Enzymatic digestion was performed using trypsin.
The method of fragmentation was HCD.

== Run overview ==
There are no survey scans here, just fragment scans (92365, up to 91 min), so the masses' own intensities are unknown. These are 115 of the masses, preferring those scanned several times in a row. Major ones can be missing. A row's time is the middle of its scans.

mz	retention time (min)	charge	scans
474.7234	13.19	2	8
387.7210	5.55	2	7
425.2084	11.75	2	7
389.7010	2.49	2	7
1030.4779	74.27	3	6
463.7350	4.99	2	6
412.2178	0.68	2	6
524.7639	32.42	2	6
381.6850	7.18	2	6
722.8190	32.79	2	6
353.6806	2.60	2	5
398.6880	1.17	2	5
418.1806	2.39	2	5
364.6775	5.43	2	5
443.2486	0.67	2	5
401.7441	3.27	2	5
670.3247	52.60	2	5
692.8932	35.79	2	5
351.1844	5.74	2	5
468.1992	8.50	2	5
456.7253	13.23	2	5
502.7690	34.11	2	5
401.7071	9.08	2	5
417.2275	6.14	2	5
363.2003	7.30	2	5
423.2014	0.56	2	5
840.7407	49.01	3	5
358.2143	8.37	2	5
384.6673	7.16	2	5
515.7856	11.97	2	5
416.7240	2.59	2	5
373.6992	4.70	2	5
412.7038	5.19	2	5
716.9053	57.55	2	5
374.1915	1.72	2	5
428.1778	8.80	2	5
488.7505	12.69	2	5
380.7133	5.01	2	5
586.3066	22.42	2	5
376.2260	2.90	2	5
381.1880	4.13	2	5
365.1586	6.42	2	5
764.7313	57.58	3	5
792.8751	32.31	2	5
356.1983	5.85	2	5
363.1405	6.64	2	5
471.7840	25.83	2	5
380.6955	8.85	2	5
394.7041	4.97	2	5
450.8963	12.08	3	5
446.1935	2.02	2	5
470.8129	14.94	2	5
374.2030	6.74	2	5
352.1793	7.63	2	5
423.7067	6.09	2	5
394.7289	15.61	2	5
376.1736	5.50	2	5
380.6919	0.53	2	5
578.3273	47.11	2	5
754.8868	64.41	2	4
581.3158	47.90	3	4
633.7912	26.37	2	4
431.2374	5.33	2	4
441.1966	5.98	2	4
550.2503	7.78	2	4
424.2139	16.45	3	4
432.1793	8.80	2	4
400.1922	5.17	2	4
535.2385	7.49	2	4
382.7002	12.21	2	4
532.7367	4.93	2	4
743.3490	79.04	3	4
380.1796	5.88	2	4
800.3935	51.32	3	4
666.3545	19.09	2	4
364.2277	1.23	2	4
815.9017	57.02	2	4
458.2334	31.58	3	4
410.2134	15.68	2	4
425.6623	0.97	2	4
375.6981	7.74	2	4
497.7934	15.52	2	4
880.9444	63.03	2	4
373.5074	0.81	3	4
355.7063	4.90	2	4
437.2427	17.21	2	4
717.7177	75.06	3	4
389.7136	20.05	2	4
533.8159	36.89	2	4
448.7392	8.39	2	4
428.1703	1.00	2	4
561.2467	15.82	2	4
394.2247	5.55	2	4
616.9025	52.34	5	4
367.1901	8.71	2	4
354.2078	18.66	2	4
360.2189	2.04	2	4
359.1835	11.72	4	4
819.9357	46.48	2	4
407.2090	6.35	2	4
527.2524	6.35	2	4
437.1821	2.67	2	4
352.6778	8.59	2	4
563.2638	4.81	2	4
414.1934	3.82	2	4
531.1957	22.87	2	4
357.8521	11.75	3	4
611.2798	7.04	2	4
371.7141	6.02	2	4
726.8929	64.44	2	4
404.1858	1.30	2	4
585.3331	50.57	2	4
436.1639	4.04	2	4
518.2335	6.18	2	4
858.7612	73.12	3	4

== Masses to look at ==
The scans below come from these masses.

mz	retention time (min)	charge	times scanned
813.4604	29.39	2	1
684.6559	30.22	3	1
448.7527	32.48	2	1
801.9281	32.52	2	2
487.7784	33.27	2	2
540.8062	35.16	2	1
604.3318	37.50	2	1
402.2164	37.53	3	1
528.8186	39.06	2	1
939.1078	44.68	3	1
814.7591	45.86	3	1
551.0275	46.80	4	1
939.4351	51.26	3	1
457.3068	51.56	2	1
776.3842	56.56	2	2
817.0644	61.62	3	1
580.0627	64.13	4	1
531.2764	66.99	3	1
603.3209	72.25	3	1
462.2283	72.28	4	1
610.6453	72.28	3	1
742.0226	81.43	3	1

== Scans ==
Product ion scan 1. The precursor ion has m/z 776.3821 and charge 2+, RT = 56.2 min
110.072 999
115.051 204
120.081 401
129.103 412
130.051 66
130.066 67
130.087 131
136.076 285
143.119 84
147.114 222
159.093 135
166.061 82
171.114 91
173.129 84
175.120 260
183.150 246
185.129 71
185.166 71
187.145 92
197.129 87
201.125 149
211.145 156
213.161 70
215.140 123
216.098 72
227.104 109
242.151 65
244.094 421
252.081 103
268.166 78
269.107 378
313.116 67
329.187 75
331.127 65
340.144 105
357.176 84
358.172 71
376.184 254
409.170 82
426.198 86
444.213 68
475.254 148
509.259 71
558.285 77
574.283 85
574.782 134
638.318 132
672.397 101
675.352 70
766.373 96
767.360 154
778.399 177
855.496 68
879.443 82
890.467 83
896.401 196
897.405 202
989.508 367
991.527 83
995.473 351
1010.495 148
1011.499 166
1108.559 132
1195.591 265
First choice: GGEISIVEEYVGGDK
Estimated probability: 99%
What each peak is:
110.072 999 unassigned
115.051 204 b2
120.081 401 unassigned
129.103 412 y1-H2O
130.051 66 unassigned
130.066 67 unassigned
130.087 131 y1-NH3
136.076 285 Y immonium
143.119 84 unassigned
147.114 222 y1
159.093 135 unassigned
166.061 82 unassigned
171.114 91 unassigned
173.129 84 unassigned
175.120 260 unassigned
183.150 246 unassigned
185.129 71 unassigned
185.166 71 unassigned
187.145 92 unassigned
197.129 87 unassigned
201.125 149 unassigned
211.145 156 unassigned
213.161 70 unassigned
215.140 123 unassigned
216.098 72 a3
227.104 109 unassigned
242.151 65 unassigned
244.094 421 b3
252.081 103 unassigned
268.166 78 unassigned
269.107 378 unassigned
313.116 67 unassigned
329.187 75 unassigned
331.127 65 unassigned
340.144 105 unassigned
357.176 84 b4
358.172 71 y4-H2O
376.184 254 y4
409.170 82 unassigned
426.198 86 b5-H2O
444.213 68 b5
475.254 148 y5
509.259 71 unassigned
558.285 77 unassigned
574.283 85 unassigned
574.782 134 unassigned
638.318 132 y6
672.397 101 unassigned
675.352 70 unassigned
766.373 96 unassigned
767.360 154 y7
778.399 177 unassigned
855.496 68 unassigned
879.443 82 unassigned
890.467 83 unassigned
896.401 196 y8
897.405 202 y8 M+1
989.508 367 unassigned
991.527 83 unassigned
995.473 351 y9
1010.495 148 unassigned
1011.499 166 unassigned
1108.559 132 y10
1195.591 265 y11

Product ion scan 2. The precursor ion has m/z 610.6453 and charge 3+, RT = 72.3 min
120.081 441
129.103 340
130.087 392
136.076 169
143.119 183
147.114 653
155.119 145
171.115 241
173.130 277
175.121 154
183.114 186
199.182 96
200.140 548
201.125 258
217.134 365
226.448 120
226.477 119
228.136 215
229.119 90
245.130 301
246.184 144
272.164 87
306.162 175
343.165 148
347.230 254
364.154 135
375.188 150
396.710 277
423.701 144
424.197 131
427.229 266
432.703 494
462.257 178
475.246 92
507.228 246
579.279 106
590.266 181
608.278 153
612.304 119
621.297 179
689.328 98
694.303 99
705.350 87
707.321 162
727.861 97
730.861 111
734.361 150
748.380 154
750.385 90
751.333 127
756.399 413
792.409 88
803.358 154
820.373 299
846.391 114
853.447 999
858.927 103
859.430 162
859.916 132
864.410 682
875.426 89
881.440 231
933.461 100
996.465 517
First choice: LGTVEVQDLPFFDTVK with a sodium ion in place of a proton (+21.982 Da); the site is not settled
Estimated probability: 45%
Runners-up: IGTVEVQDLPFFDTVK and a sodium ion in place of a proton (+21.982 Da), position not fixed by the fragments (45%)
What each peak is, assuming the first:
120.081 441 F immonium
129.103 340 y1-H2O
130.087 392 y1-NH3
136.076 169 unassigned
143.119 183 a2
147.114 653 y1
155.119 145 unassigned
171.115 241 b2
173.130 277 unassigned
175.121 154 unassigned
183.114 186 unassigned
199.182 96 unassigned
200.140 548 unassigned
201.125 258 unassigned
217.134 365 unassigned
226.448 120 unassigned
226.477 119 unassigned
228.136 215 unassigned
229.119 90 unassigned
245.130 301 unassigned
246.184 144 y2
272.164 87 b3
306.162 175 unassigned
343.165 148 VQD internal
347.230 254 y3
364.154 135 FDT internal
375.188 150 unassigned
396.710 277 unassigned
423.701 144 unassigned
424.197 131 unassigned
427.229 266 y7++
432.703 494 unassigned
462.257 178 y4
475.246 92 unassigned
507.228 246 PFFD internal
579.279 106 unassigned
590.266 181 unassigned
608.278 153 PFFDT internal
612.304 119 unassigned
621.297 179 unassigned
689.328 98 unassigned
694.303 99 unassigned
705.350 87 unassigned
707.321 162 unassigned
727.861 97 unassigned
730.861 111 unassigned
734.361 150 unassigned
748.380 154 unassigned
750.385 90 unassigned
751.333 127 unassigned
756.399 413 y6
792.409 88 unassigned
803.358 154 unassigned
820.373 299 unassigned
846.391 114 b8-H2O
853.447 999 y7
858.927 103 y15++
859.430 162 y15++ M+1
859.916 132 unassigned
864.410 682 b8
875.426 89 unassigned
881.440 231 unassigned
933.461 100 unassigned
996.465 517 unassigned

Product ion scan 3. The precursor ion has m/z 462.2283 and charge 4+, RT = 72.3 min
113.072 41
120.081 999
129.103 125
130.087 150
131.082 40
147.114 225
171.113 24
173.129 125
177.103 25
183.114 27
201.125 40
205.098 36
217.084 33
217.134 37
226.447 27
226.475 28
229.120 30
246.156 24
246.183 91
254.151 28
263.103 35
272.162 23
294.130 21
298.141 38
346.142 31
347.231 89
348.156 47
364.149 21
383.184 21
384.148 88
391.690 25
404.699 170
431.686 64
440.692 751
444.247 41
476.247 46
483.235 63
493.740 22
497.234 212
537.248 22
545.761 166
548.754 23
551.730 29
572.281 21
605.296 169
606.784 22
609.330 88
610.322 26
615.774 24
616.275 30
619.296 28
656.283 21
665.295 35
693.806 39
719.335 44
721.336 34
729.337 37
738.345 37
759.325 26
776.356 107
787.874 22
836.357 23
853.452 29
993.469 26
First choice: LGTVEVQDLPFFDTVK with a calcium ion in place of two protons (+37.947 Da) (unlocalised)
Estimated probability: 45%
Runners-up: IGTVEVQDLPFFDTVK and a calcium ion in place of two protons (+37.947 Da), position not fixed by the fragments (45%)
What each peak is, assuming the first:
113.072 41 unassigned
120.081 999 F immonium
129.103 125 y1-H2O
130.087 150 y1-NH3
131.082 40 unassigned
147.114 225 y1
171.113 24 b2
173.129 125 unassigned
177.103 25 unassigned
183.114 27 unassigned
201.125 40 unassigned
205.098 36 unassigned
217.084 33 unassigned
217.134 37 unassigned
226.447 27 unassigned
226.475 28 unassigned
229.120 30 unassigned
246.156 24 unassigned
246.183 91 y2
254.151 28 b3-H2O
263.103 35 unassigned
272.162 23 b3
294.130 21 unassigned
298.141 38 unassigned
346.142 31 unassigned
347.231 89 y3
348.156 47 unassigned
364.149 21 unassigned
383.184 21 unassigned
384.148 88 unassigned
391.690 25 unassigned
404.699 170 unassigned
431.686 64 unassigned
440.692 751 unassigned
444.247 41 y4-H2O
476.247 46 unassigned
483.235 63 unassigned
493.740 22 unassigned
497.234 212 unassigned
537.248 22 unassigned
545.761 166 unassigned
548.754 23 unassigned
551.730 29 unassigned
572.281 21 unassigned
605.296 169 unassigned
606.784 22 unassigned
609.330 88 y5
610.322 26 unassigned
615.774 24 y10-NH3++
616.275 30 y10-NH3++ M+1
619.296 28 unassigned
656.283 21 unassigned
665.295 35 unassigned
693.806 39 unassigned
719.335 44 unassigned
721.336 34 unassigned
729.337 37 y12-H2O++
738.345 37 y12++
759.325 26 unassigned
776.356 107 unassigned
787.874 22 y13++
836.357 23 unassigned
853.452 29 y7
993.469 26 b9

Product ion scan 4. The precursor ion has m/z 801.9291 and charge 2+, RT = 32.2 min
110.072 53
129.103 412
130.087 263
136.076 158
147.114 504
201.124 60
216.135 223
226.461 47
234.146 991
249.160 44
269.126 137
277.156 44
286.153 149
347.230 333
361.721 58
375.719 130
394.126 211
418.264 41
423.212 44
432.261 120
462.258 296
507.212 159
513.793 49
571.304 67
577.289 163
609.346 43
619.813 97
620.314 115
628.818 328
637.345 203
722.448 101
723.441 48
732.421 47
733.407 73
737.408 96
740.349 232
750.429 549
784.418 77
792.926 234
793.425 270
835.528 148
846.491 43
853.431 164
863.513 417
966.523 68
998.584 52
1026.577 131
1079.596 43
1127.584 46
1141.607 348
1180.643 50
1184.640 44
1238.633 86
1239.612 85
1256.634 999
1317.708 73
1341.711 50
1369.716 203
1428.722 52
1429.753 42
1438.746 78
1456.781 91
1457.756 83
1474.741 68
First choice: ERHTLIIYDDLSK
Estimated probability: 99%
What each peak is:
110.072 53 H immonium
129.103 412 y1-H2O
130.087 263 y1-NH3
136.076 158 Y immonium
147.114 504 y1
201.124 60 LS internal
216.135 223 y2-H2O
226.461 47 unassigned
234.146 991 y2
249.160 44 IY-CO internal
269.126 137 b2-NH3
277.156 44 IY internal
286.153 149 b2
347.230 333 y3
361.721 58 unassigned
375.719 130 b6++
394.126 211 YDD internal
418.264 41 unassigned
423.212 44 b3
432.261 120 b7++
462.258 296 y4
507.212 159 IYDD internal
513.793 49 b8++
571.304 67 b9++
577.289 163 y5
609.346 43 a5
619.813 97 b10-H2O++
620.314 115 b5-NH3
628.818 328 b10++
637.345 203 b5
722.448 101 unassigned
723.441 48 unassigned
732.421 47 b6-H2O
733.407 73 b6-NH3
737.408 96 y12++
740.349 232 y6
750.429 549 b6
784.418 77 unassigned
792.926 234 prec-H2O++
793.425 270 prec-NH3++
835.528 148 unassigned
846.491 43 b7-NH3
853.431 164 y7
863.513 417 b7
966.523 68 y8
998.584 52 a8
1026.577 131 b8
1079.596 43 y9
1127.584 46 unassigned
1141.607 348 b9
1180.643 50 y10
1184.640 44 unassigned
1238.633 86 b10-H2O
1239.612 85 b10-NH3
1256.634 999 b10
1317.708 73 y11
1341.711 50 unassigned
1369.716 203 b11
1428.722 52 unassigned
1429.753 42 unassigned
1438.746 78 b12-H2O
1456.781 91 y12-NH3
1457.756 83 unassigned
1474.741 68 unassigned

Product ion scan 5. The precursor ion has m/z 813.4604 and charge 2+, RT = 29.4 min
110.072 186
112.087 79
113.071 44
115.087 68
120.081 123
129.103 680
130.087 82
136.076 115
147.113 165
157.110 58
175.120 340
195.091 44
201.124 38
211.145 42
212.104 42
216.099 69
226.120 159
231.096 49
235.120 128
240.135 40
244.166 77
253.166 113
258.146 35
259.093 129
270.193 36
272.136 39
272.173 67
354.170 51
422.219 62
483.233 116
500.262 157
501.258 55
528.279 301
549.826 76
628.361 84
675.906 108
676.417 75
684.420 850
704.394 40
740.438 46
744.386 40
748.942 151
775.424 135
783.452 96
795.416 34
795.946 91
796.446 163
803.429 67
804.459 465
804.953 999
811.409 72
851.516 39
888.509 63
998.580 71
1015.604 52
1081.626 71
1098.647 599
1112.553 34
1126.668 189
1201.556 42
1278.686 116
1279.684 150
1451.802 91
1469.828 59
First choice: EELRPLLFKPNNR
Estimated probability: 99%
What each peak is:
110.072 186 unassigned
112.087 79 R-NH3 immonium
113.071 44 unassigned
115.087 68 unassigned
120.081 123 F immonium
129.103 680 unassigned
130.087 82 unassigned
136.076 115 unassigned
147.113 165 unassigned
157.110 58 y1-H2O
175.120 340 y1
195.091 44 unassigned
201.124 38 unassigned
211.145 42 PL internal
212.104 42 PN internal
216.099 69 unassigned
226.120 159 unassigned
231.096 49 a2
235.120 128 unassigned
240.135 40 unassigned
244.166 77 unassigned
253.166 113 unassigned
258.146 35 unassigned
259.093 129 b2
270.193 36 LR internal
272.136 39 y2-NH3
272.173 67 unassigned
354.170 51 b3-H2O
422.219 62 unassigned
483.233 116 y4-NH3
500.262 157 y4
501.258 55 unassigned
528.279 301 b4
549.826 76 y9++
628.361 84 y5
675.906 108 y11-NH3++
676.417 75 unassigned
684.420 850 y11++
704.394 40 unassigned
740.438 46 unassigned
744.386 40 unassigned
748.942 151 y12++
775.424 135 y6
783.452 96 unassigned
795.416 34 unassigned
795.946 91 unassigned
796.446 163 unassigned
803.429 67 unassigned
804.459 465 prec-H2O++
804.953 999 prec-NH3++
811.409 72 unassigned
851.516 39 unassigned
888.509 63 y7
998.580 71 b8
1015.604 52 unassigned
1081.626 71 y9-NH3
1098.647 599 y9
1112.553 34 unassigned
1126.668 189 b9
1201.556 42 unassigned
1278.686 116 unassigned
1279.684 150 unassigned
1451.802 91 b12
1469.828 59 unassigned

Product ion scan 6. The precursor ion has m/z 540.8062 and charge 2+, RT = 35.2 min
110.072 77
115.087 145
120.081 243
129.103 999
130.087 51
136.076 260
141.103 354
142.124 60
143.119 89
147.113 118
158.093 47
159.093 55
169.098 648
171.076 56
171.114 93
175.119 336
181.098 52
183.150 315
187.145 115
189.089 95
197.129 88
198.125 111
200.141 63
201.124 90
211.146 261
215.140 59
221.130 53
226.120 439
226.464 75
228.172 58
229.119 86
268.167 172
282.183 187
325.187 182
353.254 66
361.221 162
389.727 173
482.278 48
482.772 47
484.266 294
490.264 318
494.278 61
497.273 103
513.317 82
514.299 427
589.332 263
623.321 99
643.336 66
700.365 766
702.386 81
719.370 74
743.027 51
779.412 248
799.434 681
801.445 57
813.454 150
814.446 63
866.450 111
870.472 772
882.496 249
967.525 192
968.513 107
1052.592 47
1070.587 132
First choice: LPAVGEPLER
Estimated probability: 99%
What each peak is:
110.072 77 unassigned
115.087 145 unassigned
120.081 243 unassigned
129.103 999 unassigned
130.087 51 unassigned
136.076 260 unassigned
141.103 354 unassigned
142.124 60 unassigned
143.119 89 unassigned
147.113 118 unassigned
158.093 47 y1-NH3
159.093 55 unassigned
169.098 648 unassigned
171.076 56 unassigned
171.114 93 unassigned
175.119 336 y1
181.098 52 unassigned
183.150 315 a2
187.145 115 unassigned
189.089 95 unassigned
197.129 88 unassigned
198.125 111 unassigned
200.141 63 unassigned
201.124 90 unassigned
211.146 261 b2
215.140 59 unassigned
221.130 53 unassigned
226.120 439 unassigned
226.464 75 unassigned
228.172 58 unassigned
229.119 86 unassigned
268.167 172 PAV internal
282.183 187 b3
325.187 182 PAVG internal
353.254 66 unassigned
361.221 162 unassigned
389.727 173 unassigned
482.278 48 unassigned
482.772 47 unassigned
484.266 294 y9++
490.264 318 unassigned
494.278 61 unassigned
497.273 103 y4-NH3
513.317 82 unassigned
514.299 427 y4
589.332 263 unassigned
623.321 99 unassigned
643.336 66 unassigned
700.365 766 y6
702.386 81 unassigned
719.370 74 unassigned
743.027 51 unassigned
779.412 248 unassigned
799.434 681 y7
801.445 57 unassigned
813.454 150 unassigned
814.446 63 unassigned
866.450 111 unassigned
870.472 772 y8
882.496 249 unassigned
967.525 192 y9
968.513 107 unassigned
1052.592 47 unassigned
1070.587 132 unassigned

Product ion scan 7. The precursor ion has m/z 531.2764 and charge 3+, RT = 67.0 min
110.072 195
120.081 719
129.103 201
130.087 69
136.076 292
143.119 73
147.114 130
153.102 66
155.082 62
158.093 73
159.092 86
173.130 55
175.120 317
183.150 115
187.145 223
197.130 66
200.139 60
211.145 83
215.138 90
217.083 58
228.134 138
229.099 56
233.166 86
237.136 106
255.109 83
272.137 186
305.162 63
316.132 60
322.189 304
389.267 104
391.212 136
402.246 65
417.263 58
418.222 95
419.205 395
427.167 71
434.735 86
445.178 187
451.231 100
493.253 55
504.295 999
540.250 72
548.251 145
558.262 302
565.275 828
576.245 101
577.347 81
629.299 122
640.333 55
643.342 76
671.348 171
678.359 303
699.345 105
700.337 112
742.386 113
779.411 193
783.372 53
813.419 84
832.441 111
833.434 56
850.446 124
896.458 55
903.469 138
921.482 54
First choice: LPMSEIAATINEFR
Estimated probability: 99%
What each peak is:
110.072 195 unassigned
120.081 719 F immonium
129.103 201 unassigned
130.087 69 unassigned
136.076 292 unassigned
143.119 73 unassigned
147.114 130 unassigned
153.102 66 unassigned
155.082 62 unassigned
158.093 73 y1-NH3
159.092 86 unassigned
173.130 55 unassigned
175.120 317 y1
183.150 115 a2
187.145 223 TI-CO internal
197.130 66 TI-H2O internal
200.139 60 IN-CO internal
211.145 83 b2
215.138 90 TI internal
217.083 58 SE internal
228.134 138 IN internal
229.099 56 PM internal
233.166 86 unassigned
237.136 106 unassigned
255.109 83 unassigned
272.137 186 unassigned
305.162 63 y2-NH3
316.132 60 PMS internal
322.189 304 y2
389.267 104 unassigned
391.212 136 unassigned
402.246 65 unassigned
417.263 58 unassigned
418.222 95 unassigned
419.205 395 unassigned
427.167 71 unassigned
434.735 86 unassigned
445.178 187 PMSE internal
451.231 100 y3
493.253 55 unassigned
504.295 999 unassigned
540.250 72 b5-H2O
548.251 145 y4-NH3
558.262 302 b5
565.275 828 y4
576.245 101 unassigned
577.347 81 unassigned
629.299 122 PMSEIA internal
640.333 55 unassigned
643.342 76 unassigned
671.348 171 b6
678.359 303 y5
699.345 105 unassigned
700.337 112 unassigned
742.386 113 b7
779.411 193 y6
783.372 53 unassigned
813.419 84 b8
832.441 111 y7-H2O
833.434 56 unassigned
850.446 124 y7
896.458 55 b9-H2O
903.469 138 y8-H2O
921.482 54 y8

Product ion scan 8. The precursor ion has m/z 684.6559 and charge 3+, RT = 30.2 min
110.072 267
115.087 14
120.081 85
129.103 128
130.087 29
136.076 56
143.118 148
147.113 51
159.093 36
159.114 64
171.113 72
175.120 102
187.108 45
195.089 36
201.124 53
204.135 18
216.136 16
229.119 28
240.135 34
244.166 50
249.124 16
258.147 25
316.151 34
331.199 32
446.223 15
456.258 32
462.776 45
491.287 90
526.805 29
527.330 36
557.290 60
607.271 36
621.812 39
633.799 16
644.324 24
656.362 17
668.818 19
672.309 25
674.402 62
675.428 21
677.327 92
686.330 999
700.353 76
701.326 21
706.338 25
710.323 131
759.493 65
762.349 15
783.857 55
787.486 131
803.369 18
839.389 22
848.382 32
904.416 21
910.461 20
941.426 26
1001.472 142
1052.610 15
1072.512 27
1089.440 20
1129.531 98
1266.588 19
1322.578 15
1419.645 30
First choice: AVSVEFPSSSATDRGDDSPK
Estimated probability: 99%
What each peak is:
110.072 267 unassigned
115.087 14 unassigned
120.081 85 F immonium
129.103 128 y1-H2O
130.087 29 y1-NH3
136.076 56 unassigned
143.118 148 a2
147.113 51 y1
159.093 36 unassigned
159.114 64 unassigned
171.113 72 b2
175.120 102 unassigned
187.108 45 unassigned
195.089 36 unassigned
201.124 53 unassigned
204.135 18 unassigned
216.136 16 unassigned
229.119 28 unassigned
240.135 34 b3-H2O
244.166 50 y2
249.124 16 unassigned
258.147 25 b3
316.151 34 SVE internal
331.199 32 y3
446.223 15 y4
456.258 32 unassigned
462.776 45 unassigned
491.287 90 unassigned
526.805 29 unassigned
527.330 36 unassigned
557.290 60 unassigned
607.271 36 unassigned
621.812 39 unassigned
633.799 16 unassigned
644.324 24 unassigned
656.362 17 unassigned
668.818 19 unassigned
672.309 25 unassigned
674.402 62 unassigned
675.428 21 unassigned
677.327 92 unassigned
686.330 999 unassigned
700.353 76 unassigned
701.326 21 y14-H2O++
706.338 25 unassigned
710.323 131 y14++
759.493 65 unassigned
762.349 15 unassigned
783.857 55 y15++
787.486 131 unassigned
803.369 18 unassigned
839.389 22 unassigned
848.382 32 y16++
904.416 21 unassigned
910.461 20 unassigned
941.426 26 y18++
1001.472 142 unassigned
1052.610 15 unassigned
1072.512 27 unassigned
1089.440 20 unassigned
1129.531 98 unassigned
1266.588 19 unassigned
1322.578 15 y13
1419.645 30 y14

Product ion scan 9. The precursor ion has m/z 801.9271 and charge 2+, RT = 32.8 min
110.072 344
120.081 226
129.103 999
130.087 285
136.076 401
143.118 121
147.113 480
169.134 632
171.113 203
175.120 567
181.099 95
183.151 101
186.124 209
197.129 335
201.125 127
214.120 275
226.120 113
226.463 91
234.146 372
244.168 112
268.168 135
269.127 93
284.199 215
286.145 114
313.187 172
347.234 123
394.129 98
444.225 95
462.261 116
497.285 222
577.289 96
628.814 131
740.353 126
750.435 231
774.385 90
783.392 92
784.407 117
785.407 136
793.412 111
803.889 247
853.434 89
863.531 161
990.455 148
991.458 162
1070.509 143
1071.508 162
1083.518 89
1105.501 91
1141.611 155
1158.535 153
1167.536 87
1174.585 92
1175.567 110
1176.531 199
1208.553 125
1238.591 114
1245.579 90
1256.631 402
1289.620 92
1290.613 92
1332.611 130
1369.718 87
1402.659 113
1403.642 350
Same precursor as scan 4. Recurring here: scan 4's b11, y1, y2, y3, y4, y5, y6 and y7.
First choice: ERHTLIIYDDLSK
Estimated probability: 99%
What each peak is:
110.072 344 H immonium
120.081 226 unassigned
129.103 999 y1-H2O
130.087 285 y1-NH3
136.076 401 Y immonium
143.118 121 unassigned
147.113 480 y1
169.134 632 unassigned
171.113 203 unassigned
175.120 567 unassigned
181.099 95 unassigned
183.151 101 unassigned
186.124 209 unassigned
197.129 335 unassigned
201.125 127 unassigned
214.120 275 unassigned
226.120 113 unassigned
226.463 91 unassigned
234.146 372 y2
244.168 112 unassigned
268.168 135 unassigned
269.127 93 b2-NH3
284.199 215 unassigned
286.145 114 b2
313.187 172 unassigned
347.234 123 y3
394.129 98 YDD internal
444.225 95 unassigned
462.261 116 y4
497.285 222 unassigned
577.289 96 y5
628.814 131 b10++
740.353 126 y6
750.435 231 b6
774.385 90 unassigned
783.392 92 unassigned
784.407 117 unassigned
785.407 136 unassigned
793.412 111 prec-NH3++
803.889 247 unassigned
853.434 89 y7
863.531 161 b7
990.455 148 unassigned
991.458 162 unassigned
1070.509 143 unassigned
1071.508 162 unassigned
1083.518 89 unassigned
1105.501 91 unassigned
1141.611 155 b9
1158.535 153 unassigned
1167.536 87 unassigned
1174.585 92 unassigned
1175.567 110 unassigned
1176.531 199 unassigned
1208.553 125 unassigned
1238.591 114 unassigned
1245.579 90 unassigned
1256.631 402 b10
1289.620 92 unassigned
1290.613 92 unassigned
1332.611 130 unassigned
1369.718 87 b11
1402.659 113 unassigned
1403.642 350 unassigned

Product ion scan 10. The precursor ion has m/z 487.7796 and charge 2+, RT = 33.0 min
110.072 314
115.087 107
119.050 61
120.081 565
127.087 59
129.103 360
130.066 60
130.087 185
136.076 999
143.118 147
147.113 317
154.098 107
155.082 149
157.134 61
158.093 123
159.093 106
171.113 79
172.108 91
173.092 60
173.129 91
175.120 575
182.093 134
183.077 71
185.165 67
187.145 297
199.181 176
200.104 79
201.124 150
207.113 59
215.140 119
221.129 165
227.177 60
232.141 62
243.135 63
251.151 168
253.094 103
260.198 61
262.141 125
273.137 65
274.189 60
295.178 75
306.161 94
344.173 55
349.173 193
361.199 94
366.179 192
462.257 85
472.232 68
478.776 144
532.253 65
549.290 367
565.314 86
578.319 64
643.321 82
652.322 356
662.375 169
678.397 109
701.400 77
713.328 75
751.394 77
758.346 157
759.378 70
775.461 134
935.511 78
First choice: QALISLSDK
Estimated probability: 99%
What each peak is:
110.072 314 unassigned
115.087 107 unassigned
119.050 61 unassigned
120.081 565 unassigned
127.087 59 unassigned
129.103 360 y1-H2O
130.066 60 unassigned
130.087 185 y1-NH3
136.076 999 unassigned
143.118 147 unassigned
147.113 317 y1
154.098 107 unassigned
155.082 149 unassigned
157.134 61 unassigned
158.093 123 unassigned
159.093 106 unassigned
171.113 79 unassigned
172.108 91 a2
173.092 60 unassigned
173.129 91 unassigned
175.120 575 unassigned
182.093 134 b2-H2O
183.077 71 b2-NH3
185.165 67 unassigned
187.145 297 unassigned
199.181 176 unassigned
200.104 79 b2
201.124 150 unassigned
207.113 59 unassigned
215.140 119 unassigned
221.129 165 unassigned
227.177 60 unassigned
232.141 62 unassigned
243.135 63 unassigned
251.151 168 unassigned
253.094 103 unassigned
260.198 61 unassigned
262.141 125 y2
273.137 65 unassigned
274.189 60 unassigned
295.178 75 b3-H2O
306.161 94 unassigned
344.173 55 unassigned
349.173 193 y3
361.199 94 unassigned
366.179 192 unassigned
462.257 85 y4
472.232 68 unassigned
478.776 144 prec-H2O++
532.253 65 unassigned
549.290 367 y5
565.314 86 unassigned
578.319 64 unassigned
643.321 82 unassigned
652.322 356 unassigned
662.375 169 y6
678.397 109 unassigned
701.400 77 unassigned
713.328 75 unassigned
751.394 77 unassigned
758.346 157 unassigned
759.378 70 unassigned
775.461 134 y7
935.511 78 unassigned

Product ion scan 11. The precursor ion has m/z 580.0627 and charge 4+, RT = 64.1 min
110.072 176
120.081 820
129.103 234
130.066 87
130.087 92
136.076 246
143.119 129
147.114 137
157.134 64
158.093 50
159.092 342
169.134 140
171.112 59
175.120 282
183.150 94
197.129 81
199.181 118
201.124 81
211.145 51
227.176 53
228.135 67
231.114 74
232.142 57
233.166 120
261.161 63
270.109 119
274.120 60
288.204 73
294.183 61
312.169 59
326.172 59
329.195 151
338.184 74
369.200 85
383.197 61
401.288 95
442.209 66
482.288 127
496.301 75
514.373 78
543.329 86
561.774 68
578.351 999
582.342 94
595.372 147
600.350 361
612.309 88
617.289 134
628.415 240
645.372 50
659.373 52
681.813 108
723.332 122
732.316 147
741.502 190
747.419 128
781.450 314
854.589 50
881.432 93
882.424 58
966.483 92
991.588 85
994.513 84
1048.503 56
First choice: MATLHHDELGQETLLNLLLR
Estimated probability: 99%
What each peak is:
110.072 176 H immonium
120.081 820 unassigned
129.103 234 unassigned
130.066 87 unassigned
130.087 92 unassigned
136.076 246 unassigned
143.119 129 unassigned
147.114 137 unassigned
157.134 64 unassigned
158.093 50 y1-NH3
159.092 342 unassigned
169.134 140 unassigned
171.112 59 unassigned
175.120 282 y1
183.150 94 unassigned
197.129 81 unassigned
199.181 118 unassigned
201.124 81 unassigned
211.145 51 unassigned
227.176 53 unassigned
228.135 67 unassigned
231.114 74 b6+++
232.142 57 unassigned
233.166 120 unassigned
261.161 63 unassigned
270.109 119 unassigned
274.120 60 unassigned
288.204 73 y2
294.183 61 unassigned
312.169 59 unassigned
326.172 59 unassigned
329.195 151 unassigned
338.184 74 unassigned
369.200 85 unassigned
383.197 61 unassigned
401.288 95 y3
442.209 66 unassigned
482.288 127 unassigned
496.301 75 unassigned
514.373 78 y4
543.329 86 unassigned
561.774 68 unassigned
578.351 999 unassigned
582.342 94 unassigned
595.372 147 unassigned
600.350 361 unassigned
612.309 88 unassigned
617.289 134 b11++
628.415 240 y5
645.372 50 unassigned
659.373 52 unassigned
681.813 108 b12++
723.332 122 b13-H2O++
732.316 147 unassigned
741.502 190 y6
747.419 128 unassigned
781.450 314 unassigned
854.589 50 y7
881.432 93 unassigned
882.424 58 unassigned
966.483 92 unassigned
991.588 85 unassigned
994.513 84 unassigned
1048.503 56 b9

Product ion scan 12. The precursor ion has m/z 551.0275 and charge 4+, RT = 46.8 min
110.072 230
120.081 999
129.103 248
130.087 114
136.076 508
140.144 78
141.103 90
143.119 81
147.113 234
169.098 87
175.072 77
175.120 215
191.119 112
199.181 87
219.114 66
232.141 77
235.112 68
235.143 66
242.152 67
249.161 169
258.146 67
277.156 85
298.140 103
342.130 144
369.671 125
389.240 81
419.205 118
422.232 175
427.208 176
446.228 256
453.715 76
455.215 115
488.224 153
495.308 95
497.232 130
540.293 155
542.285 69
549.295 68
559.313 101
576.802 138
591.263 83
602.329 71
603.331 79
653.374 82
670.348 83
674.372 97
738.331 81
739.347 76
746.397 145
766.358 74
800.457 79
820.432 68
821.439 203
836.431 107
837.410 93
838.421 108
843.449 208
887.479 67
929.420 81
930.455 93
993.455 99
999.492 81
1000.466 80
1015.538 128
First choice: GTHSHAFVSSFLSPDEIIEK
Estimated probability: 90%
What each peak is:
110.072 230 H immonium
120.081 999 F immonium
129.103 248 y1-H2O
130.087 114 y1-NH3
136.076 508 unassigned
140.144 78 unassigned
141.103 90 unassigned
143.119 81 unassigned
147.113 234 y1
169.098 87 unassigned
175.072 77 unassigned
175.120 215 unassigned
191.119 112 unassigned
199.181 87 unassigned
219.114 66 unassigned
232.141 77 unassigned
235.112 68 unassigned
235.143 66 unassigned
242.152 67 unassigned
249.161 169 unassigned
258.146 67 y2-H2O
277.156 85 unassigned
298.140 103 unassigned
342.130 144 PDE internal
369.671 125 b7++
389.240 81 y3
419.205 118 b8++
422.232 175 y7++
427.208 176 unassigned
446.228 256 unassigned
453.715 76 b9-H2O++
455.215 115 PDEI internal
488.224 153 unassigned
495.308 95 unassigned
497.232 130 b10-H2O++
540.293 155 unassigned
542.285 69 unassigned
549.295 68 unassigned
559.313 101 unassigned
576.802 138 unassigned
591.263 83 b6
602.329 71 unassigned
603.331 79 unassigned
653.374 82 unassigned
670.348 83 unassigned
674.372 97 unassigned
738.331 81 b7
739.347 76 unassigned
746.397 145 y6
766.358 74 unassigned
800.457 79 unassigned
820.432 68 unassigned
821.439 203 unassigned
836.431 107 unassigned
837.410 93 b8
838.421 108 unassigned
843.449 208 y7
887.479 67 unassigned
929.420 81 unassigned
930.455 93 unassigned
993.455 99 b10-H2O
999.492 81 unassigned
1000.466 80 unassigned
1015.538 128 unassigned

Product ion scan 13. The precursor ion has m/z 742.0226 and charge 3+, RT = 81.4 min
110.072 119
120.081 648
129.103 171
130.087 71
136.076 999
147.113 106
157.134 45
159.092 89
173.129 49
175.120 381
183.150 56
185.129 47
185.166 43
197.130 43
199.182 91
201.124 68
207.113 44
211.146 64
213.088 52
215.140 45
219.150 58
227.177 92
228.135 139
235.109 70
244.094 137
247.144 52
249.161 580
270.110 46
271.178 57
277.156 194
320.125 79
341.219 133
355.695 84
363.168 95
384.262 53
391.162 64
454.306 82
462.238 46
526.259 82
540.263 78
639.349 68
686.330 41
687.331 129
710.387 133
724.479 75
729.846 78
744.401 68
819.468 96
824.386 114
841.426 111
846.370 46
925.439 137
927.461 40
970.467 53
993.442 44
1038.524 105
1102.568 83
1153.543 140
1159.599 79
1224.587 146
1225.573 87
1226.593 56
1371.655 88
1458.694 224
First choice: YLAGDFVSFADLTHFSFMR
Estimated probability: 99%
What each peak is:
110.072 119 H immonium
120.081 648 F immonium
129.103 171 unassigned
130.087 71 unassigned
136.076 999 Y immonium
147.113 106 unassigned
157.134 45 LA-CO internal
159.092 89 unassigned
173.129 49 unassigned
175.120 381 y1
183.150 56 unassigned
185.129 47 LA internal
185.166 43 unassigned
197.130 43 LT-H2O internal
199.182 91 unassigned
201.124 68 unassigned
207.113 44 SF-CO internal
211.146 64 unassigned
213.088 52 unassigned
215.140 45 LT internal
219.150 58 FV-CO internal
227.177 92 unassigned
228.135 139 unassigned
235.109 70 SF internal
244.094 137 AGD internal
247.144 52 FV internal
249.161 580 a2
270.110 46 unassigned
271.178 57 unassigned
277.156 194 b2
320.125 79 GDF internal
341.219 133 unassigned
355.695 84 unassigned
363.168 95 unassigned
384.262 53 unassigned
391.162 64 AGDF internal
454.306 82 unassigned
462.238 46 unassigned
526.259 82 unassigned
540.263 78 y4
639.349 68 unassigned
686.330 41 y11++
687.331 129 y5
710.387 133 unassigned
724.479 75 unassigned
729.846 78 y12++
744.401 68 unassigned
819.468 96 unassigned
824.386 114 y6
841.426 111 unassigned
846.370 46 unassigned
925.439 137 y7
927.461 40 unassigned
970.467 53 unassigned
993.442 44 unassigned
1038.524 105 y8
1102.568 83 unassigned
1153.543 140 y9
1159.599 79 unassigned
1224.587 146 y10
1225.573 87 unassigned
1226.593 56 unassigned
1371.655 88 y11
1458.694 224 y12

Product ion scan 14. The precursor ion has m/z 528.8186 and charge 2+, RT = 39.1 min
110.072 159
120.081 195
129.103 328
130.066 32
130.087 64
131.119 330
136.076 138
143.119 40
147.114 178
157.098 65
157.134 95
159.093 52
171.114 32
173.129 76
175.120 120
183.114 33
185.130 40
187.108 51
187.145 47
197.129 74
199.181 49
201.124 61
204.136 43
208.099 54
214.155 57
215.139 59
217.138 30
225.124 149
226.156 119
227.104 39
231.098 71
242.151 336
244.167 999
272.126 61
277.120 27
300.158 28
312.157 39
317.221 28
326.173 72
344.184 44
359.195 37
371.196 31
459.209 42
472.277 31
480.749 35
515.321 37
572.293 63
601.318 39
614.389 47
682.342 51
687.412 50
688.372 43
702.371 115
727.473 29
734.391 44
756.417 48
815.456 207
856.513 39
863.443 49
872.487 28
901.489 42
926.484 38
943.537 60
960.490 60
First choice: LSELVLSAPK
Estimated probability: 95%
What each peak is:
110.072 159 unassigned
120.081 195 unassigned
129.103 328 y1-H2O
130.066 32 unassigned
130.087 64 y1-NH3
131.119 330 unassigned
136.076 138 unassigned
143.119 40 unassigned
147.114 178 y1
157.098 65 unassigned
157.134 95 unassigned
159.093 52 unassigned
171.114 32 unassigned
173.129 76 a2
175.120 120 unassigned
183.114 33 b2-H2O
185.130 40 unassigned
187.108 51 unassigned
187.145 47 unassigned
197.129 74 unassigned
199.181 49 unassigned
201.124 61 b2
204.136 43 unassigned
208.099 54 unassigned
214.155 57 unassigned
215.139 59 unassigned
217.138 30 unassigned
225.124 149 unassigned
226.156 119 y2-H2O
227.104 39 unassigned
231.098 71 unassigned
242.151 336 unassigned
244.167 999 y2
272.126 61 unassigned
277.120 27 unassigned
300.158 28 unassigned
312.157 39 b3-H2O
317.221 28 unassigned
326.173 72 unassigned
344.184 44 unassigned
359.195 37 unassigned
371.196 31 unassigned
459.209 42 unassigned
472.277 31 y9++
480.749 35 unassigned
515.321 37 y5
572.293 63 unassigned
601.318 39 unassigned
614.389 47 y6
682.342 51 unassigned
687.412 50 unassigned
688.372 43 unassigned
702.371 115 unassigned
727.473 29 y7
734.391 44 unassigned
756.417 48 unassigned
815.456 207 unassigned
856.513 39 y8
863.443 49 unassigned
872.487 28 unassigned
901.489 42 unassigned
926.484 38 unassigned
943.537 60 y9
960.490 60 unassigned

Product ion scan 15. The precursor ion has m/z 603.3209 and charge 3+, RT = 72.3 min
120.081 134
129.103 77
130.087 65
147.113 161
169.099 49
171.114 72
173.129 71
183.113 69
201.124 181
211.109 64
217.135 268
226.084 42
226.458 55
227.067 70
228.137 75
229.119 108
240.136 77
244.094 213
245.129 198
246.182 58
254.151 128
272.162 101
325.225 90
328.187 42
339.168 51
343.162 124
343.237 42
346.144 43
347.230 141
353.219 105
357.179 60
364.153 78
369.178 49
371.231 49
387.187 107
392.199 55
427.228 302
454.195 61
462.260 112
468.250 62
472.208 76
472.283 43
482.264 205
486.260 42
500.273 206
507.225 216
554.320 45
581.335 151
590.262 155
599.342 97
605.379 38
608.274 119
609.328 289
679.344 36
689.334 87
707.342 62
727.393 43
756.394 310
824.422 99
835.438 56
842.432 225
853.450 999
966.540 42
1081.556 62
First choice: LGTVEVQDLPFFDTVK
Estimated probability: 50%
Runners-up: IGTVEVQDLPFFDTVK (50%)
What each peak is, assuming the first:
120.081 134 F immonium
129.103 77 y1-H2O
130.087 65 y1-NH3
147.113 161 y1
169.099 49 unassigned
171.114 72 b2
173.129 71 TV-CO internal
183.113 69 TV-H2O internal
201.124 181 TV internal
211.109 64 VE-H2O internal
217.135 268 PF-CO internal
226.084 42 unassigned
226.458 55 unassigned
227.067 70 unassigned
228.137 75 VQ internal
229.119 108 VE internal
240.136 77 unassigned
244.094 213 QD internal
245.129 198 PF internal
246.182 58 y2
254.151 128 b3-H2O
272.162 101 b3
325.225 90 unassigned
328.187 42 VEV internal
339.168 51 EVQ-H2O internal
343.162 124 VQD internal
343.237 42 a4
346.144 43 FDT-H2O internal
347.230 141 y3
353.219 105 b4-H2O
357.179 60 EVQ internal
364.153 78 FDT internal
369.178 49 unassigned
371.231 49 b4
387.187 107 GTVE internal
392.199 55 PFF internal
427.228 302 y7++
454.195 61 unassigned
462.260 112 y4
468.250 62 unassigned
472.208 76 EVQD internal
472.283 43 unassigned
482.264 205 b5-H2O
486.260 42 unassigned
500.273 206 b5
507.225 216 PFFD internal
554.320 45 unassigned
581.335 151 b6-H2O
590.262 155 unassigned
599.342 97 b6
605.379 38 unassigned
608.274 119 PFFDT internal
609.328 289 y5
679.344 36 unassigned
689.334 87 unassigned
707.342 62 PFFDTV internal
727.393 43 b7
756.394 310 y6
824.422 99 b8-H2O
835.438 56 y7-H2O
842.432 225 b8
853.450 999 y7
966.540 42 y8
1081.556 62 y9

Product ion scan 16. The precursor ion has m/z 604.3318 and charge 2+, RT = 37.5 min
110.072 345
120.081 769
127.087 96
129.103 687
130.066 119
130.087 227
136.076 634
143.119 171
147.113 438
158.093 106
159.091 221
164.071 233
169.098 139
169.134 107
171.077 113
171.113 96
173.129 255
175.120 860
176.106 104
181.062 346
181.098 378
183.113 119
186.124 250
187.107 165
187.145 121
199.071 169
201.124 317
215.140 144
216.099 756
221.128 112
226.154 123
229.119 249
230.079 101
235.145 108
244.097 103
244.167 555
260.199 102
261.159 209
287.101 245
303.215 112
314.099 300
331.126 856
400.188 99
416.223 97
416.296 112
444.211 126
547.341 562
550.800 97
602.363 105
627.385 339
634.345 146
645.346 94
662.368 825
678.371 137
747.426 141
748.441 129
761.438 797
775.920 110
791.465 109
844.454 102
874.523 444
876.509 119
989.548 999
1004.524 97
First choice: SQDLVDMLKR at M+3
Estimated probability: 90%
What each peak is:
110.072 345 unassigned
120.081 769 unassigned
127.087 96 unassigned
129.103 687 unassigned
130.066 119 unassigned
130.087 227 unassigned
136.076 634 unassigned
143.119 171 unassigned
147.113 438 unassigned
158.093 106 y1-NH3
159.091 221 unassigned
164.071 233 unassigned
169.098 139 unassigned
169.134 107 unassigned
171.077 113 unassigned
171.113 96 unassigned
173.129 255 unassigned
175.120 860 y1
176.106 104 unassigned
181.062 346 unassigned
181.098 378 unassigned
183.113 119 unassigned
186.124 250 unassigned
187.107 165 unassigned
187.145 121 unassigned
199.071 169 b2-NH3
201.124 317 DL-CO internal
215.140 144 unassigned
216.099 756 b2
221.128 112 unassigned
226.154 123 unassigned
229.119 249 DL internal
230.079 101 unassigned
235.145 108 unassigned
244.097 103 unassigned
244.167 555 unassigned
260.199 102 unassigned
261.159 209 unassigned
287.101 245 unassigned
303.215 112 y2
314.099 300 b3-NH3
331.126 856 b3
400.188 99 unassigned
416.223 97 unassigned
416.296 112 y3
444.211 126 b4
547.341 562 y4
550.800 97 unassigned
602.363 105 unassigned
627.385 339 unassigned
634.345 146 unassigned
645.346 94 y5-NH3
662.368 825 y5
678.371 137 unassigned
747.426 141 unassigned
748.441 129 unassigned
761.438 797 y6
775.920 110 unassigned
791.465 109 unassigned
844.454 102 unassigned
874.523 444 y7
876.509 119 unassigned
989.548 999 y8
1004.524 97 unassigned

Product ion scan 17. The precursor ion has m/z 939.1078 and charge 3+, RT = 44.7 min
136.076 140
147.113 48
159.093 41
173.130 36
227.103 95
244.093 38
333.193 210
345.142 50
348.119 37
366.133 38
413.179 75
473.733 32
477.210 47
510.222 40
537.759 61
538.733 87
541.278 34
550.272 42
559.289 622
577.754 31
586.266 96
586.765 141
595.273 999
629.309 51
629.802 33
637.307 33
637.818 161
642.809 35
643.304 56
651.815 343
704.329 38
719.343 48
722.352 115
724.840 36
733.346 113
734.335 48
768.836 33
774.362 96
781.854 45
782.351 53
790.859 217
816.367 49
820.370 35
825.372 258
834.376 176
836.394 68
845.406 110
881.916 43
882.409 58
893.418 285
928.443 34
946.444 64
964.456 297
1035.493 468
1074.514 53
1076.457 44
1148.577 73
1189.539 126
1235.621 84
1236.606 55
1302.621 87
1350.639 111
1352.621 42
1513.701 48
First choice: IGGANHSHATQDLYDSIAAGNYPEWK
Estimated probability: 99%
What each peak is:
136.076 140 Y immonium
147.113 48 y1
159.093 41 W immonium
173.130 36 unassigned
227.103 95 PE internal
244.093 38 QD internal
333.193 210 y2
345.142 50 TQD internal
348.119 37 YDS-H2O internal
366.133 38 YDS internal
413.179 75 unassigned
473.733 32 b10++
477.210 47 unassigned
510.222 40 unassigned
537.759 61 b11++
538.733 87 unassigned
541.278 34 y4-H2O
550.272 42 b6
559.289 622 y4
577.754 31 unassigned
586.266 96 b12-H2O++
586.765 141 b12-NH3++
595.273 999 b12++
629.309 51 unassigned
629.802 33 unassigned
637.307 33 b7
637.818 161 unassigned
642.809 35 b13-H2O++
643.304 56 b13-NH3++
651.815 343 b13++
704.329 38 unassigned
719.343 48 unassigned
722.352 115 y5
724.840 36 b14-NH3++
733.346 113 b14++
734.335 48 unassigned
768.836 33 unassigned
774.362 96 b8
781.854 45 b15-H2O++
782.351 53 b15-NH3++
790.859 217 b15++
816.367 49 unassigned
820.370 35 unassigned
825.372 258 b16-H2O++
834.376 176 b16++
836.394 68 y6
845.406 110 b9
881.916 43 b17-H2O++
882.409 58 b17-NH3++
893.418 285 y7
928.443 34 b10-H2O
946.444 64 b10
964.456 297 y8
1035.493 468 y9
1074.514 53 b11
1076.457 44 unassigned
1148.577 73 y10
1189.539 126 b12
1235.621 84 unassigned
1236.606 55 unassigned
1302.621 87 b13
1350.639 111 y12
1352.621 42 unassigned
1513.701 48 y13

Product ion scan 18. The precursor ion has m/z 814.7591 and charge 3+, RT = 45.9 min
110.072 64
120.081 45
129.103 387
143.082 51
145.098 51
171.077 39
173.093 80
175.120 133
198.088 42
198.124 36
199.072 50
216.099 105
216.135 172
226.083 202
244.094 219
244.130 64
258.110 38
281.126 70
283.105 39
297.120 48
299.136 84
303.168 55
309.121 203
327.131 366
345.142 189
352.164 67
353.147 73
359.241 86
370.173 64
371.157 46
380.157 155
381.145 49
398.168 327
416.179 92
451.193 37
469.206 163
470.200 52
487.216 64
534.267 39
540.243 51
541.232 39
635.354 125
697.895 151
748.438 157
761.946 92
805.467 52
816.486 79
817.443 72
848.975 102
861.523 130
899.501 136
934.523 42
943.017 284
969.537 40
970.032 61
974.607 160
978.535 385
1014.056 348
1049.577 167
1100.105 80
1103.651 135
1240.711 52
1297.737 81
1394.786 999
First choice: ENTAAASTSSKPGHELLLFEALR
Estimated probability: 99%
What each peak is:
110.072 64 H immonium
120.081 45 F immonium
129.103 387 unassigned
143.082 51 AA internal
145.098 51 TA-CO internal
171.077 39 unassigned
173.093 80 TA internal
175.120 133 y1
198.088 42 unassigned
198.124 36 SK-H2O internal
199.072 50 unassigned
216.099 105 a2
216.135 172 SK internal
226.083 202 b2-H2O
244.094 219 b2
244.130 64 TAA internal
258.110 38 unassigned
281.126 70 unassigned
283.105 39 unassigned
297.120 48 unassigned
299.136 84 unassigned
303.168 55 SSK internal
309.121 203 unassigned
327.131 366 b3-H2O
345.142 189 b3
352.164 67 unassigned
353.147 73 unassigned
359.241 86 y3
370.173 64 unassigned
371.157 46 unassigned
380.157 155 unassigned
381.145 49 unassigned
398.168 327 b4-H2O
416.179 92 b4
451.193 37 unassigned
469.206 163 b5-H2O
470.200 52 unassigned
487.216 64 b5
534.267 39 PGHEL internal
540.243 51 b6-H2O
541.232 39 b6-NH3
635.354 125 y5
697.895 151 y12++
748.438 157 y6
761.946 92 y13++
805.467 52 y14++
816.486 79 unassigned
817.443 72 unassigned
848.975 102 y15++
861.523 130 y7
899.501 136 y16++
934.523 42 unassigned
943.017 284 y17++
969.537 40 y18-H2O++
970.032 61 y18-H2O++ M+1
974.607 160 y8
978.535 385 y18++
1014.056 348 y19++
1049.577 167 y20++
1100.105 80 y21++
1103.651 135 y9
1240.711 52 y10
1297.737 81 y11
1394.786 999 y12

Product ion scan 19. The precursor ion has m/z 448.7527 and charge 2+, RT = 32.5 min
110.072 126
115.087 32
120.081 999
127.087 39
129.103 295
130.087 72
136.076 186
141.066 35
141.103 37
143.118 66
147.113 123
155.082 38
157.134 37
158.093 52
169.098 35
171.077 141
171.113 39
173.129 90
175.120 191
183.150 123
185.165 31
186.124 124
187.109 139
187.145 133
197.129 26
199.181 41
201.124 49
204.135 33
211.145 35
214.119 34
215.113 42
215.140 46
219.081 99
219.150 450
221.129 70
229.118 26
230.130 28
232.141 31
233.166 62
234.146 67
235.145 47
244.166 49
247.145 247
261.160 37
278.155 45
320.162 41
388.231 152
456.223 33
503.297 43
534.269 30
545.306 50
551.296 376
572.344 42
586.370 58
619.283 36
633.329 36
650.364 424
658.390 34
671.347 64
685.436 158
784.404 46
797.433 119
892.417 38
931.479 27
First choice: VFVYGVGR
Estimated probability: 99%
What each peak is:
110.072 126 unassigned
115.087 32 unassigned
120.081 999 F immonium
127.087 39 unassigned
129.103 295 unassigned
130.087 72 unassigned
136.076 186 Y immonium
141.066 35 unassigned
141.103 37 unassigned
143.118 66 unassigned
147.113 123 unassigned
155.082 38 unassigned
157.134 37 unassigned
158.093 52 y1-NH3
169.098 35 unassigned
171.077 141 unassigned
171.113 39 unassigned
173.129 90 unassigned
175.120 191 y1
183.150 123 unassigned
185.165 31 unassigned
186.124 124 unassigned
187.109 139 unassigned
187.145 133 unassigned
197.129 26 unassigned
199.181 41 unassigned
201.124 49 unassigned
204.135 33 unassigned
211.145 35 unassigned
214.119 34 GVG internal
215.113 42 y2-NH3
215.140 46 unassigned
219.081 99 unassigned
219.150 450 a2
221.129 70 unassigned
229.118 26 unassigned
230.130 28 unassigned
232.141 31 y2
233.166 62 unassigned
234.146 67 unassigned
235.145 47 unassigned
244.166 49 unassigned
247.145 247 b2
261.160 37 unassigned
278.155 45 unassigned
320.162 41 VYG internal
388.231 152 y4
456.223 33 unassigned
503.297 43 unassigned
534.269 30 y5-NH3
545.306 50 unassigned
551.296 376 y5
572.344 42 unassigned
586.370 58 unassigned
619.283 36 unassigned
633.329 36 unassigned
650.364 424 y6
658.390 34 unassigned
671.347 64 unassigned
685.436 158 unassigned
784.404 46 unassigned
797.433 119 y7
892.417 38 unassigned
931.479 27 unassigned

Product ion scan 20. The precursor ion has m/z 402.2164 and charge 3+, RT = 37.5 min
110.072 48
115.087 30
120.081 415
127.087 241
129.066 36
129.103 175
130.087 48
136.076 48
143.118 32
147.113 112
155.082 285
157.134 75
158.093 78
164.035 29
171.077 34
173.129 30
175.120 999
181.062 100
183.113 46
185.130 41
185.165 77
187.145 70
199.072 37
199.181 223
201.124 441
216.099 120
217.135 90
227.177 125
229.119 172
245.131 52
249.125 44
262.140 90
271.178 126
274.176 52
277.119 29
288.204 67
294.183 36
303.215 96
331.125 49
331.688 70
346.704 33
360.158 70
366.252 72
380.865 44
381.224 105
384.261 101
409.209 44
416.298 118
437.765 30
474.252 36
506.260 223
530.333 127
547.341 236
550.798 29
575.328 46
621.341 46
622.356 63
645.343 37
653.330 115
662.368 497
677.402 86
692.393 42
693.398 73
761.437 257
First choice: SQDLVDMLKR
Estimated probability: 99%
What each peak is:
110.072 48 unassigned
115.087 30 unassigned
120.081 415 unassigned
127.087 241 unassigned
129.066 36 unassigned
129.103 175 unassigned
130.087 48 unassigned
136.076 48 unassigned
143.118 32 unassigned
147.113 112 unassigned
155.082 285 unassigned
157.134 75 unassigned
158.093 78 y1-NH3
164.035 29 unassigned
171.077 34 unassigned
173.129 30 unassigned
175.120 999 y1
181.062 100 unassigned
183.113 46 unassigned
185.130 41 unassigned
185.165 77 unassigned
187.145 70 unassigned
199.072 37 b2-NH3
199.181 223 unassigned
201.124 441 unassigned
216.099 120 b2
217.135 90 unassigned
227.177 125 unassigned
229.119 172 unassigned
245.131 52 unassigned
249.125 44 unassigned
262.140 90 unassigned
271.178 126 unassigned
274.176 52 y4++
277.119 29 unassigned
288.204 67 unassigned
294.183 36 unassigned
303.215 96 y2
331.125 49 b3
331.688 70 y5++
346.704 33 unassigned
360.158 70 DML internal
366.252 72 unassigned
380.865 44 unassigned
381.224 105 y6++
384.261 101 unassigned
409.209 44 unassigned
416.298 118 y3
437.765 30 y7++
474.252 36 unassigned
506.260 223 unassigned
530.333 127 unassigned
547.341 236 y4
550.798 29 y9-NH3++
575.328 46 unassigned
621.341 46 unassigned
622.356 63 unassigned
645.343 37 y5-NH3
653.330 115 unassigned
662.368 497 y5
677.402 86 unassigned
692.393 42 unassigned
693.398 73 unassigned
761.437 257 y6

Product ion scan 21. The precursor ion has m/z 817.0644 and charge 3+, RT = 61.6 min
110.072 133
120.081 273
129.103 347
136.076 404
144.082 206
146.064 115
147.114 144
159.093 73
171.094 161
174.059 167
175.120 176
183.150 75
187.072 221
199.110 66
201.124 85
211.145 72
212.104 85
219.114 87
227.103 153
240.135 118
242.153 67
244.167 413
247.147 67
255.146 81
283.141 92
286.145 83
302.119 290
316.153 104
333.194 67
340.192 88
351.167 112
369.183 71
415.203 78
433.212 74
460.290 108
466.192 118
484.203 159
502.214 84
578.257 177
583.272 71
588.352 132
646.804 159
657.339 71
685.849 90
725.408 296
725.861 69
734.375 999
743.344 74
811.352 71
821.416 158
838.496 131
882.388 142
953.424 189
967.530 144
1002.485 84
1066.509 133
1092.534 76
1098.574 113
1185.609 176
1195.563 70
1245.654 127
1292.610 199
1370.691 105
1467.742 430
First choice: EGVTDVFAYPGGASMEIHQALTR
Estimated probability: 99%
What each peak is:
110.072 133 H immonium
120.081 273 F immonium
129.103 347 unassigned
136.076 404 Y immonium
144.082 206 unassigned
146.064 115 unassigned
147.114 144 unassigned
159.093 73 unassigned
171.094 161 unassigned
174.059 167 unassigned
175.120 176 y1
183.150 75 unassigned
187.072 221 b2
199.110 66 unassigned
201.124 85 VT internal
211.145 72 unassigned
212.104 85 PGG internal
219.114 87 FA internal
227.103 153 unassigned
240.135 118 unassigned
242.153 67 unassigned
244.167 413 unassigned
247.147 67 VF internal
255.146 81 unassigned
283.141 92 PGGA internal
286.145 83 unassigned
302.119 290 unassigned
316.153 104 VTD internal
333.194 67 unassigned
340.192 88 unassigned
351.167 112 unassigned
369.183 71 b4-H2O
415.203 78 unassigned
433.212 74 DVFA internal
460.290 108 y4
466.192 118 unassigned
484.203 159 b5-H2O
502.214 84 b5
578.257 177 unassigned
583.272 71 b6-H2O
588.352 132 y5
646.804 159 unassigned
657.339 71 y12++
685.849 90 y13++
725.408 296 y6
725.861 69 y14-NH3++
734.375 999 y14++
743.344 74 unassigned
811.352 71 unassigned
821.416 158 unassigned
838.496 131 y7
882.388 142 unassigned
953.424 189 unassigned
967.530 144 y8
1002.485 84 unassigned
1066.509 133 unassigned
1092.534 76 unassigned
1098.574 113 y9
1185.609 176 y10
1195.563 70 unassigned
1245.654 127 unassigned
1292.610 199 unassigned
1370.691 105 y13
1467.742 430 y14

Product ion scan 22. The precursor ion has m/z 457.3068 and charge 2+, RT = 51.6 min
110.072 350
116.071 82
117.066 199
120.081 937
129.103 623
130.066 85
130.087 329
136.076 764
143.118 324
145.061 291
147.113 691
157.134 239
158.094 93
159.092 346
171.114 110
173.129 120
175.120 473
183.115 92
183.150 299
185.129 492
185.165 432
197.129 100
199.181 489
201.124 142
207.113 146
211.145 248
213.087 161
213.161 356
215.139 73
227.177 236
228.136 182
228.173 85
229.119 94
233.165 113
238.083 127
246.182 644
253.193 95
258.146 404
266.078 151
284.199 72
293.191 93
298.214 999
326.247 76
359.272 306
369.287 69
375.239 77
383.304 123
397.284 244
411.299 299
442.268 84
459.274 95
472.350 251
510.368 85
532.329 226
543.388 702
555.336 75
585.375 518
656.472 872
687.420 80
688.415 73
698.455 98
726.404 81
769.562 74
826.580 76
First choice: SGIIAIIVK
Estimated probability: 50%
Runners-up: SGIIAILVK (50%)
What each peak is, assuming the first:
110.072 350 unassigned
116.071 82 unassigned
117.066 199 a2
120.081 937 unassigned
129.103 623 y1-H2O
130.066 85 unassigned
130.087 329 y1-NH3
136.076 764 unassigned
143.118 324 unassigned
145.061 291 b2
147.113 691 y1
157.134 239 unassigned
158.094 93 unassigned
159.092 346 unassigned
171.114 110 unassigned
173.129 120 unassigned
175.120 473 unassigned
183.115 92 unassigned
183.150 299 unassigned
185.129 492 unassigned
185.165 432 unassigned
197.129 100 unassigned
199.181 489 unassigned
201.124 142 unassigned
207.113 146 unassigned
211.145 248 unassigned
213.087 161 unassigned
213.161 356 unassigned
215.139 73 unassigned
227.177 236 unassigned
228.136 182 unassigned
228.173 85 y2-H2O
229.119 94 unassigned
233.165 113 unassigned
238.083 127 unassigned
246.182 644 y2
253.193 95 unassigned
258.146 404 b3
266.078 151 unassigned
284.199 72 GII internal
293.191 93 unassigned
298.214 999 IIA internal
326.247 76 IIV internal
359.272 306 unassigned
369.287 69 unassigned
375.239 77 unassigned
383.304 123 unassigned
397.284 244 AIIV internal
411.299 299 IIAI internal
442.268 84 b5
459.274 95 unassigned
472.350 251 y4
510.368 85 unassigned
532.329 226 unassigned
543.388 702 y5
555.336 75 unassigned
585.375 518 unassigned
656.472 872 y6
687.420 80 unassigned
688.415 73 unassigned
698.455 98 unassigned
726.404 81 unassigned
769.562 74 y7
826.580 76 y8

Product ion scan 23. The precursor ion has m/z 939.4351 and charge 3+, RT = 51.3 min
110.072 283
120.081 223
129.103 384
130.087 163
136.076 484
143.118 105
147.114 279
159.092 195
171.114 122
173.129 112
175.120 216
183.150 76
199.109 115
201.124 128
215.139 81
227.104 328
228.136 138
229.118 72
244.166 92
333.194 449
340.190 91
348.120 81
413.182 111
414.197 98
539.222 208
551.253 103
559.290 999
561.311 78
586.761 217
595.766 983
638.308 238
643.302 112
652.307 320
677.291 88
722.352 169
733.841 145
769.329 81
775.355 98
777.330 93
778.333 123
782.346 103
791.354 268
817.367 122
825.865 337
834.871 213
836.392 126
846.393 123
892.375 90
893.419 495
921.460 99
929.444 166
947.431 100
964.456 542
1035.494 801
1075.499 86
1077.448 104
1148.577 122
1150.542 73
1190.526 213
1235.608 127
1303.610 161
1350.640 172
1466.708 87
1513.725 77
Against scan 17, this peptide measures about 0.98 Da heavier. Shared peaks include that scan's y4, y5, y6, y7, y8, y9, y10 and y12. Moved by the same mass: that scan's b6 to 551.25, b8 to 775.36, b9 to 846.39, b10 to 947.43, b11 to 1075.50.
First choice: IGGAN(deam)HSHATQDLYDSIAAGNYPEWK
Estimated probability: 95%
What each peak is:
110.072 283 H immonium
120.081 223 unassigned
129.103 384 y1-H2O
130.087 163 y1-NH3
136.076 484 Y immonium
143.118 105 a2
147.114 279 y1
159.092 195 W immonium
171.114 122 b2
173.129 112 SI-CO internal
175.120 216 unassigned
183.150 76 unassigned
199.109 115 PE-CO internal
201.124 128 SI internal
215.139 81 unassigned
227.104 328 PE internal
228.136 138 b3
229.118 72 DL internal
244.166 92 unassigned
333.194 449 y2
340.190 91 unassigned
348.120 81 unassigned
413.182 111 PEW internal
414.197 98 b5
539.222 208 unassigned
551.253 103 b6
559.290 999 y4
561.311 78 unassigned
586.761 217 b12-H2O++
595.766 983 b12++
638.308 238 unassigned
643.302 112 b13-H2O++
652.307 320 b13++
677.291 88 unassigned
722.352 169 y5
733.841 145 b14++
769.329 81 unassigned
775.355 98 b8
777.330 93 unassigned
778.333 123 unassigned
782.346 103 b15-H2O++
791.354 268 b15++
817.367 122 unassigned
825.865 337 b16-H2O++
834.871 213 b16++
836.392 126 y6
846.393 123 b9
892.375 90 unassigned
893.419 495 y7
921.460 99 unassigned
929.444 166 unassigned
947.431 100 b10
964.456 542 y8
1035.494 801 y9
1075.499 86 b11
1077.448 104 unassigned
1148.577 122 y10
1150.542 73 unassigned
1190.526 213 b12
1235.608 127 y11
1303.610 161 b13
1350.640 172 y12
1466.708 87 unassigned
1513.725 77 unassigned

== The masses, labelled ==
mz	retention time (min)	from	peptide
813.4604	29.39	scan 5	EELRPLLFKPNNR
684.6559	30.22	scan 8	AVSVEFPSSSATDRGDDSPK
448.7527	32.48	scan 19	VFVYGVGR
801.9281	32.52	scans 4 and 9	ERHTLIIYDDLSK
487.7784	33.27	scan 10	QALISLSDK
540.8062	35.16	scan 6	LPAVGEPLER
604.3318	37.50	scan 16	SQDLVDMLKR at M+3
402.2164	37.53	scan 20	SQDLVDMLKR
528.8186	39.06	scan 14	LSELVLSAPK
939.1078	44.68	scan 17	IGGANHSHATQDLYDSIAAGNYPEWK
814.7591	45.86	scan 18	ENTAAASTSSKPGHELLLFEALR
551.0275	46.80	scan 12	GTHSHAFVSSFLSPDEIIEK
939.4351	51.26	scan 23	IGGAN(deam)HSHATQDLYDSIAAGNYPEWK
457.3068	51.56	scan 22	SGIIAIIVK (I or L uncertain)
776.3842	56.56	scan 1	GGEISIVEEYVGGDK
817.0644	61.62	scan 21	EGVTDVFAYPGGASMEIHQALTR
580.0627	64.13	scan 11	MATLHHDELGQETLLNLLLR
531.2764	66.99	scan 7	LPMSEIAATINEFR
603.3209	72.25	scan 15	LGTVEVQDLPFFDTVK (I or L uncertain)
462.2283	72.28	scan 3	LGTVEVQDLPFFDTVK, carrying a calcium ion in place of two protons (+37.947 Da) at an undetermined site (I or L uncertain)
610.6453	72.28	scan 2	LGTVEVQDLPFFDTVK, carrying a sodium ion in place of a proton (+21.982 Da) at an undetermined site (I or L uncertain)
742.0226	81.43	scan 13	YLAGDFVSFADLTHFSFMR